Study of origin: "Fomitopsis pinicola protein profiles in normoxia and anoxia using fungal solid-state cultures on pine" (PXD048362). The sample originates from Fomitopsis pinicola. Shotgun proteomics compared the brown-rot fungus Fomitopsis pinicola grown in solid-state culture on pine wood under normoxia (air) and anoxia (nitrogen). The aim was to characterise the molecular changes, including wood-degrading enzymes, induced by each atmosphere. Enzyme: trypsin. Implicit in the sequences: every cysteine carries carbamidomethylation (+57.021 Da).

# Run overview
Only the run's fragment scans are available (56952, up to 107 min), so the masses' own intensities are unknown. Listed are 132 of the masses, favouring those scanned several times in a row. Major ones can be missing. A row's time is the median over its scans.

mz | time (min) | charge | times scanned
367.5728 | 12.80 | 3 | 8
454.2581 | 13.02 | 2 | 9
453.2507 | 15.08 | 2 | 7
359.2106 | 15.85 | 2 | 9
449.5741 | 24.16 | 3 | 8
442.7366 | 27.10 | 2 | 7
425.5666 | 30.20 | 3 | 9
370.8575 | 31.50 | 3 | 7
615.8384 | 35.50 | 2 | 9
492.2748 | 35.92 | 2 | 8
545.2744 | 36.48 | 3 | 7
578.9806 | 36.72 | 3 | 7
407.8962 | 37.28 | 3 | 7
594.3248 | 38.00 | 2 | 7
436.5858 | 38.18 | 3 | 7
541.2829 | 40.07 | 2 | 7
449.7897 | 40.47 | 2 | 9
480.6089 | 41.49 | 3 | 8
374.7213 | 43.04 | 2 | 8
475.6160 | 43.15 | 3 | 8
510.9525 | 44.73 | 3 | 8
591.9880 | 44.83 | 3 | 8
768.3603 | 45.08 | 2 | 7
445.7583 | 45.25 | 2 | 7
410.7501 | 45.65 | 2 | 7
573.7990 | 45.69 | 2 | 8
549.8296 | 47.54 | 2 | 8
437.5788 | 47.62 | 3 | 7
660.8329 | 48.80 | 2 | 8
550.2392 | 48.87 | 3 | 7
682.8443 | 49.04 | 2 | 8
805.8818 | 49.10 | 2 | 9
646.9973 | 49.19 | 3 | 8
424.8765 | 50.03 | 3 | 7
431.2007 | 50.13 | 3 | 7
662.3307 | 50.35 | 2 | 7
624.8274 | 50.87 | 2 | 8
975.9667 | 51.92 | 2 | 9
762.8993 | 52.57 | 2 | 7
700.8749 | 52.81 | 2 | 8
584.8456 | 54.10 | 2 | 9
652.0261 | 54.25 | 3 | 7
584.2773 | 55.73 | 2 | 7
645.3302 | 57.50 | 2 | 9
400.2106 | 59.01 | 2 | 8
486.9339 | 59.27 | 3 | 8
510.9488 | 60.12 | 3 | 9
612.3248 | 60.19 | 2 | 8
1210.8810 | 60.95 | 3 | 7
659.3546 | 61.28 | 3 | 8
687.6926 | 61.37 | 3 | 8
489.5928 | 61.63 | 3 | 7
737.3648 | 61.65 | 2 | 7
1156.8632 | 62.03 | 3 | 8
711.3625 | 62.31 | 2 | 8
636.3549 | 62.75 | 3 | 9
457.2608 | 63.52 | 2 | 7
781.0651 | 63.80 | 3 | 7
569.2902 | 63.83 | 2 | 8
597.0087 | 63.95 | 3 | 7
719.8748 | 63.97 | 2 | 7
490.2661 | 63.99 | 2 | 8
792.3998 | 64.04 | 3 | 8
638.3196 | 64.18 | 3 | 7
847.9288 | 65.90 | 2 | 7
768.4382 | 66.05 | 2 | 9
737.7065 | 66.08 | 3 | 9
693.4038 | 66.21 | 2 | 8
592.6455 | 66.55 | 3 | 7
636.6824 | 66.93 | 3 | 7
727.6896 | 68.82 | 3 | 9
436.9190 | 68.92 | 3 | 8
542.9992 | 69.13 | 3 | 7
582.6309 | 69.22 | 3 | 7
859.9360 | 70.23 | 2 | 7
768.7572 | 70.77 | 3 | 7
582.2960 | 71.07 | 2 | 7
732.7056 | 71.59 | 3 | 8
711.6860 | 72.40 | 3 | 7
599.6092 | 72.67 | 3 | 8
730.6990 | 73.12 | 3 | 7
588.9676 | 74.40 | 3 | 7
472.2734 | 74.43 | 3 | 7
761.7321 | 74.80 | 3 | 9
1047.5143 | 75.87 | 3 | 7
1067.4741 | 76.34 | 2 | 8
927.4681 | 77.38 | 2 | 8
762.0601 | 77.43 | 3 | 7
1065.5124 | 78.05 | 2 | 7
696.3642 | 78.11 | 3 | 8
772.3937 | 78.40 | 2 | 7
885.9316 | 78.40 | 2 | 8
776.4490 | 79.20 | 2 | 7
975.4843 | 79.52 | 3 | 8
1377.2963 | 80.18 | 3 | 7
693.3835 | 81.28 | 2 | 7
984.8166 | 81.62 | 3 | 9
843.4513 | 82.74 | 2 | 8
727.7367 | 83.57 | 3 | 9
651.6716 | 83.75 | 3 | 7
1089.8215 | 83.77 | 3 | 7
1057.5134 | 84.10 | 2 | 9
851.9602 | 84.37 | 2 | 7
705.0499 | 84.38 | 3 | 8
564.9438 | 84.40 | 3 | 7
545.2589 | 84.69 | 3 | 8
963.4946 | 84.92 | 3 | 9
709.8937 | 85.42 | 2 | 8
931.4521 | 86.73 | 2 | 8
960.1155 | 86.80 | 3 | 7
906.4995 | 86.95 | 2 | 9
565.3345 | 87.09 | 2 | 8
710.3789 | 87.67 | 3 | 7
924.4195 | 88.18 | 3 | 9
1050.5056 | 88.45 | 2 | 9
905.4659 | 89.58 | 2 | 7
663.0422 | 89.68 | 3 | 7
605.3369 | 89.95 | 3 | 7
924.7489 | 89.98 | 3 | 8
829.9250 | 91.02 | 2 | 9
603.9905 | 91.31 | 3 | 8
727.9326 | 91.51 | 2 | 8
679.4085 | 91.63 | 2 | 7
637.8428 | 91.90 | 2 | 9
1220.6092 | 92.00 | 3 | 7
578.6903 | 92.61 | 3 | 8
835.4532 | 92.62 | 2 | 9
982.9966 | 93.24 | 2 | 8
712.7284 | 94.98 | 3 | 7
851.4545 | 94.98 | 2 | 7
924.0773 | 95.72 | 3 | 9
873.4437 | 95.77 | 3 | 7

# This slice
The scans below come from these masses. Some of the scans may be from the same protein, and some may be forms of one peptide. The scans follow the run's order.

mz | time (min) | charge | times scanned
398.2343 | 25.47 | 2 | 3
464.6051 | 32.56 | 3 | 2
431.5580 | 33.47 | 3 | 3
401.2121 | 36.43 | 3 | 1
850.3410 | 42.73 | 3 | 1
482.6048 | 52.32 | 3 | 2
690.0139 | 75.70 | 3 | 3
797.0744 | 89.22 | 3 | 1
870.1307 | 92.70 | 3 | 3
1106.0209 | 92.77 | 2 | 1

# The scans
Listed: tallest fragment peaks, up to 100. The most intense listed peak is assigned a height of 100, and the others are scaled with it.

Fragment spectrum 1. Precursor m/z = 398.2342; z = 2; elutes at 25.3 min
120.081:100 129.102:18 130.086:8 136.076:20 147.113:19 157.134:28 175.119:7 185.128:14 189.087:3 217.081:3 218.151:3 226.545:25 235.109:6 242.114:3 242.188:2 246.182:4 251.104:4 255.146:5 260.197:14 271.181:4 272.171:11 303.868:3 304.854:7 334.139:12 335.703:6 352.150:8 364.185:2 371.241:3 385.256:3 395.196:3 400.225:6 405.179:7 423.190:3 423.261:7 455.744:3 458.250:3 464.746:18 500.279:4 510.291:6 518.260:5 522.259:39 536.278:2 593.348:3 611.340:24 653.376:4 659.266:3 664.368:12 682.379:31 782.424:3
Peptide: LATSYLK
Confidence in the match: likely, 75%
Runners-up: IATSYLK (unlikely, 25%)
The I/L forms fit the peaks equally well.
Source protein: Mannosyl-oligosaccharide glucosidase (FOMPIDRAFT_148297, S8EP12, Fomitopsis schrenkii)
Fragment assignments for the leading candidate: y6 (682.379), a2 (157.134), y5 (611.340), immonium Y (136.076), y1 (147.113), y1-H2O (129.102), y2 (260.197), b2 (185.128), y6-H2O (664.368), int(TSY-H2O) (334.139), int(TSY) (352.150), y1-NH3 (130.086), y3 (423.261), y4 (510.291), b5-H2O (518.260), int(ATSY) (423.190), b5 (536.278), y2-H2O (242.188), int(SYL) (364.185)

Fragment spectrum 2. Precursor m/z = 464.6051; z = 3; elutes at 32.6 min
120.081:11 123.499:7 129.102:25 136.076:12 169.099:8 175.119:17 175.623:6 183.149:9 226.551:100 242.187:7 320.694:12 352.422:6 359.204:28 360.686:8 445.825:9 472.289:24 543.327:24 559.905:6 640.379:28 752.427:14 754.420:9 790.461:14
Peptide: IKGEPLNPALPSR
Confidence in the match: confident, 99%
Runners-up: nothing close
Source protein: Mannosyl-oligosaccharide glucosidase (FOMPIDRAFT_148297, S8EP12, Fomitopsis schrenkii)
Fragment assignments: y3 (359.204), y6 (640.379), y4 (472.289), y5 (543.327), y1 (175.119), b7 (752.427), y6 2+ (320.694), y7 (754.420), int(PA) (169.099), b2 (242.187)

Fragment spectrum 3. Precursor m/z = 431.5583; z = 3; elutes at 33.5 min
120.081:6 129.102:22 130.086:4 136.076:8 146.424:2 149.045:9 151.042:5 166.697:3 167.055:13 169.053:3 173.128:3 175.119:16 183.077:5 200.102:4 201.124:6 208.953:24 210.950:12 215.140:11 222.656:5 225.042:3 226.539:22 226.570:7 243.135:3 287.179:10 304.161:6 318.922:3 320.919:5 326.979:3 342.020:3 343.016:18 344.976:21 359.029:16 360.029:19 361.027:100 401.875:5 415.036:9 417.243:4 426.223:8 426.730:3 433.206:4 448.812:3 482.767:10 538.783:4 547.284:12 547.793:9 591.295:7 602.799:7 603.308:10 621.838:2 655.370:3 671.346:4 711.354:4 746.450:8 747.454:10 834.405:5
Peptide: AQEIYDELRR
Confidence in the match: confident, 99%
Runners-up: nothing close
Source protein: Mannosyl-oligosaccharide glucosidase (FOMPIDRAFT_148297, S8EP12, Fomitopsis schrenkii)
Fragment assignments: y1 (175.119), y8 2+ (547.284), y4 2+ (287.179), y7 2+ (482.767), y6 2+ (426.223), immonium Y (136.076), y9-NH3 2+ (602.799), b2-NH3 (183.077), y6-NH3 (834.405), y3 2+ (222.656), y5-NH3 (671.346), b2 (200.102)

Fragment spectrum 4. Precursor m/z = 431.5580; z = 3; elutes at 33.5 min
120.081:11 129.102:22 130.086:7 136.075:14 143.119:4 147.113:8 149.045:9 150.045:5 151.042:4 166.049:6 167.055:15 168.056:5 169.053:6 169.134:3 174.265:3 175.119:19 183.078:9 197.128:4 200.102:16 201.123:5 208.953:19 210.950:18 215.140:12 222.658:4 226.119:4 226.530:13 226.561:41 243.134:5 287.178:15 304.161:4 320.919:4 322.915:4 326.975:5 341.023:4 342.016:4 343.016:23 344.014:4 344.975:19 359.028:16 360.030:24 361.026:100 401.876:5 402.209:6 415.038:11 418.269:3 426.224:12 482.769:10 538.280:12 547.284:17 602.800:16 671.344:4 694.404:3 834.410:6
Same precursor as scan 3 and at about the same time. Recurring here: that scan's b2, y1, y3 2+, y4 2+, y6 2+, y7 2+ and y8 2+.
Peptide: AQEIYDELRR
Confidence in the match: confident, 99%
Runners-up: nothing close
Source protein: Mannosyl-oligosaccharide glucosidase (FOMPIDRAFT_148297, S8EP12, Fomitopsis schrenkii)
Fragment assignments: y1 (175.119), y8 2+ (547.284), y9-NH3 2+ (602.800), b2 (200.102), y4 2+ (287.178), immonium Y (136.075), y8-H2O 2+ (538.280), y6 2+ (426.224), y7 2+ (482.769), b2-NH3 (183.078), y6-NH3 (834.410), y5-NH3 (671.344), y3 2+ (222.658)

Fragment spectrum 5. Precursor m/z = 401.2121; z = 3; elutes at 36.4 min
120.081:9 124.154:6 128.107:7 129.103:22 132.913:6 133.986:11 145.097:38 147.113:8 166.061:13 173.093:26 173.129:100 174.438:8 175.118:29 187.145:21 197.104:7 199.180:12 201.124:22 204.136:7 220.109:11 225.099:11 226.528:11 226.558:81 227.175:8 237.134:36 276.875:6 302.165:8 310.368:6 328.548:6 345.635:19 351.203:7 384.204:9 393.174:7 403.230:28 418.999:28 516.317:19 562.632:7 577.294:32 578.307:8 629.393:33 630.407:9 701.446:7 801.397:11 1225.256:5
Peptide: SLSLSHPEFGK
Confidence in the match: likely, 75%
Runners-up: SLSISHPEFGK (unlikely, 25%)
The I/L forms fit the peaks equally well.
Source protein: Mannosyl-oligosaccharide glucosidase (FOMPIDRAFT_148297, S8EP12, Fomitopsis schrenkii)
Fragment assignments for the leading candidate: a2 (173.129), y5 (577.294), y1-H2O (129.103), b2 (201.124), y7 (801.397), immonium F (120.081), y1 (147.113), y3 (351.203), y2 (204.136)

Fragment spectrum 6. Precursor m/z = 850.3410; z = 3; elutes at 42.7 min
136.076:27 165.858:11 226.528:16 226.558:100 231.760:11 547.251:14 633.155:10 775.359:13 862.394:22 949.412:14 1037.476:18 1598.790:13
Peptide: YEWDKEEDDTSDSSSDIDEGAR
Confidence in the match: possible, 60%
Runners-up: something else (possible, 40%)
Source protein: Mannosyl-oligosaccharide glucosidase (FOMPIDRAFT_148297, S8EP12, Fomitopsis schrenkii), if the peptide is right
Fragment assignments: immonium Y (136.076), y8 (862.394), y9 (949.412), y5 (547.251), y7 (775.359)

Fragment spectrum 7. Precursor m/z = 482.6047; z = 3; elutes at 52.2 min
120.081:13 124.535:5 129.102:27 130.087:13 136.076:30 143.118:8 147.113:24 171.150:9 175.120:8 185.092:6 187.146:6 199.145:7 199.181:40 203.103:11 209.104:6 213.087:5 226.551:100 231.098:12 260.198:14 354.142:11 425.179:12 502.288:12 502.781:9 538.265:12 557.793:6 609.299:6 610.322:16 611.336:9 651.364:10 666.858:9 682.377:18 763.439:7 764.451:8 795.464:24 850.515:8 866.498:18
Peptide: LLTDHALATSYLK
Confidence in the match: confident, 99%
Runners-up: nothing close
Source protein: Mannosyl-oligosaccharide glucosidase (FOMPIDRAFT_148297, S8EP12, Fomitopsis schrenkii)
Fragment assignments: a2 (199.181), immonium Y (136.076), y1-H2O (129.102), y1 (147.113), y7 (795.464), y6 (682.377), y8 (866.498), y11 2+ (610.322), y2 (260.198), y1-NH3 (130.087), y9 2+ (502.288), int(TDHA) (425.179), int(TDH) (354.142), y5 (611.336), y12 2+ (666.858), int(HA) (209.104)

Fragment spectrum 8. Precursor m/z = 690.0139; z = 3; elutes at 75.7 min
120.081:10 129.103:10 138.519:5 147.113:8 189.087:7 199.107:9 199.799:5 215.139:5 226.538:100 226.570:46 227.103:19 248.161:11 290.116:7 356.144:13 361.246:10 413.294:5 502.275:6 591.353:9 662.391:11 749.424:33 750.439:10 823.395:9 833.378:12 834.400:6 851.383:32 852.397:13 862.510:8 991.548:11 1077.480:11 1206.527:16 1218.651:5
Peptide: SETREFTPEEISAMVLTK
Confidence in the match: confident, 99%
Runners-up: nothing close
Source protein: non-chaperonin molecular chaperone ATPase (FOMPIDRAFT_1055237, S8F5Y0, Fomitopsis schrenkii)
Fragment assignments: y7 (749.424), b7 (851.383), int(PE) (227.103), b10 (1206.527), int(PEE) (356.144), b7-H2O (833.378), y2 (248.161), y9 (991.548), b9 (1077.480), y6 (662.391), y3 (361.246), immonium F (120.081), y1-H2O (129.103), int(TP) (199.107), a7 (823.395), y5 (591.353), y8 (862.510), y1 (147.113), a2 (189.087), int(SAM) (290.116), int(LT) (215.139)

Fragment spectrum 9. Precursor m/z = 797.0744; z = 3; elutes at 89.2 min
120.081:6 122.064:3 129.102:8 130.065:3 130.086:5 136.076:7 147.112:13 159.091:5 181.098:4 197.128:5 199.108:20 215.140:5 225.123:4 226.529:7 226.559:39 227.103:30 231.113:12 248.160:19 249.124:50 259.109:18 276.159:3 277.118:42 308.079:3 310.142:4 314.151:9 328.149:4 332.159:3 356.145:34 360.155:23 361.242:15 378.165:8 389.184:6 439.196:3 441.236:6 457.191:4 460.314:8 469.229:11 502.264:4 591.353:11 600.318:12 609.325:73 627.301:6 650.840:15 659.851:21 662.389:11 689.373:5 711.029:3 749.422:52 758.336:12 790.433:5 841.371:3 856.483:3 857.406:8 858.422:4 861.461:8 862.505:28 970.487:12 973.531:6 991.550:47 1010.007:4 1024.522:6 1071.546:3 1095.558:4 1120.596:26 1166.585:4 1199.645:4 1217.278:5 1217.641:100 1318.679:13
Peptide: YRSETREFTPEEISAMVLTK isolated at M+2
Confidence in the match: confident, 99%
Runners-up: nothing close
Source protein: non-chaperonin molecular chaperone ATPase (FOMPIDRAFT_1055237, S8F5Y0, Fomitopsis schrenkii)
Fragment assignments: y11 (1217.641), y11 2+ (609.325), y7 (749.422), int(FT) (249.124), y9 (991.550), int(EF) (277.118), int(PEE) (356.145), int(PE) (227.103), y8 (862.505), y10 (1120.596), int(EFT-H2O) (360.155), y12 2+ (659.851), int(TP) (199.108), y2 (248.160), int(EF-H2O) (259.109), y3 (361.242), y12-H2O 2+ (650.840), y1 (147.112), y12 (1318.679), int(FT-H2O) (231.113), y11-H2O 2+ (600.318), y5 (591.353), int(PEEI) (469.229), y6 (662.389), int(EFT) (378.165), y1-H2O (129.102), y4 (460.314), immonium Y (136.076), immonium F (120.081), int(PEEISA) (627.301), y9-H2O (973.531), int(SAMV) (389.184), y1-NH3 (130.086), int(LT) (215.140), int(LT-H2O) (197.128), y11-H2O (1199.645), int(TPEE) (457.191), int(TPE) (328.149), b5-H2O 2+ (310.142), int(TP-H2O) (181.098)

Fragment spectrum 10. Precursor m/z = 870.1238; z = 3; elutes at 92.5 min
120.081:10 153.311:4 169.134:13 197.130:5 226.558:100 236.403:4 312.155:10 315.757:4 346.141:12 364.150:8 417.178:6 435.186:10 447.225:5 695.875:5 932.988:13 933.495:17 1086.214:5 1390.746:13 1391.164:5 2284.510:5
Peptide: FDTAIPVPVDYPTTDLEGLKAFAK
Confidence in the match: possible, 60%
Runners-up: something else (possible, 40%)
Source protein: Mannosyl-oligosaccharide glucosidase (FOMPIDRAFT_148297, S8EP12, Fomitopsis schrenkii), if the peptide is right
Fragment assignments: y17 2+ M+1 (933.495), y17 2+ (932.988), y13 (1390.746), b3-H2O (346.141), immonium F (120.081), int(PVD) (312.155), b4 (435.186), b3 (364.150), b4-H2O (417.178), y13 2+ (695.875)

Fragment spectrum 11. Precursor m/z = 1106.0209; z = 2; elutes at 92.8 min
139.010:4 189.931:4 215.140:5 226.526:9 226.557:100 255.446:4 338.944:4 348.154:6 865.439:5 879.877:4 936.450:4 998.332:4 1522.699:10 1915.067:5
Peptide: EIAEFVGEVDDAAAFEEIEK
Confidence in the match: possible, 60%
Runners-up: something else (possible, 40%)
Source protein: Mannosyl-oligosaccharide glucosidase (FOMPIDRAFT_148297, S8EP12, Fomitopsis schrenkii), if the peptide is right
Fragment assignments: y14 (1522.699), a2 (215.140), y7 (865.439), y8 (936.450)

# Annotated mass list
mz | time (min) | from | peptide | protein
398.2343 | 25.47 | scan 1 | LATSYLK (I or L uncertain) | Mannosyl-oligosaccharide glucosidase (S8EP12)
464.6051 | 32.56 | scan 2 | IKGEPLNPALPSR | Mannosyl-oligosaccharide glucosidase (S8EP12)
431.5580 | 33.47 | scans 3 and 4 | AQEIYDELRR | Mannosyl-oligosaccharide glucosidase (S8EP12)
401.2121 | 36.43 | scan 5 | SLSLSHPEFGK (I or L uncertain) | Mannosyl-oligosaccharide glucosidase (S8EP12)
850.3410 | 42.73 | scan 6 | YEWDKEEDDTSDSSSDIDEGAR (uncertain) | Mannosyl-oligosaccharide glucosidase (S8EP12), if the peptide is right
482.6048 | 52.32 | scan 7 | LLTDHALATSYLK | Mannosyl-oligosaccharide glucosidase (S8EP12)
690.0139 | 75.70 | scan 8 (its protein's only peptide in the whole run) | SETREFTPEEISAMVLTK | non-chaperonin molecular chaperone ATPase (S8F5Y0) (rests on one peptide)
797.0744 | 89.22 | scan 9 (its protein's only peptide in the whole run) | YRSETREFTPEEISAMVLTK isolated at M+2 | non-chaperonin molecular chaperone ATPase (S8F5Y0) (rests on one peptide)
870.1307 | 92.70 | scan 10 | FDTAIPVPVDYPTTDLEGLKAFAK (uncertain) | Mannosyl-oligosaccharide glucosidase (S8EP12), if the peptide is right
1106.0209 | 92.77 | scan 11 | EIAEFVGEVDDAAAFEEIEK (uncertain) | Mannosyl-oligosaccharide glucosidase (S8EP12), if the peptide is right

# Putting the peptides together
- Scans 1, 2, 3, 4, 5 and 7: 5 peptides of Mannosyl-oligosaccharide glucosidase (FOMPIDRAFT_148297, S8EP12, Fomitopsis schrenkii). These scans cover residues 121-133, 513-525, 700-710 and 746-755 of its 800 residues. Scans 6, 10 and 11 may belong here too.
- Scans 8 and 9: 2 peptides of non-chaperonin molecular chaperone ATPase (FOMPIDRAFT_1055237, S8F5Y0, Fomitopsis schrenkii). These scans cover residues 61-80 of its 87 residues.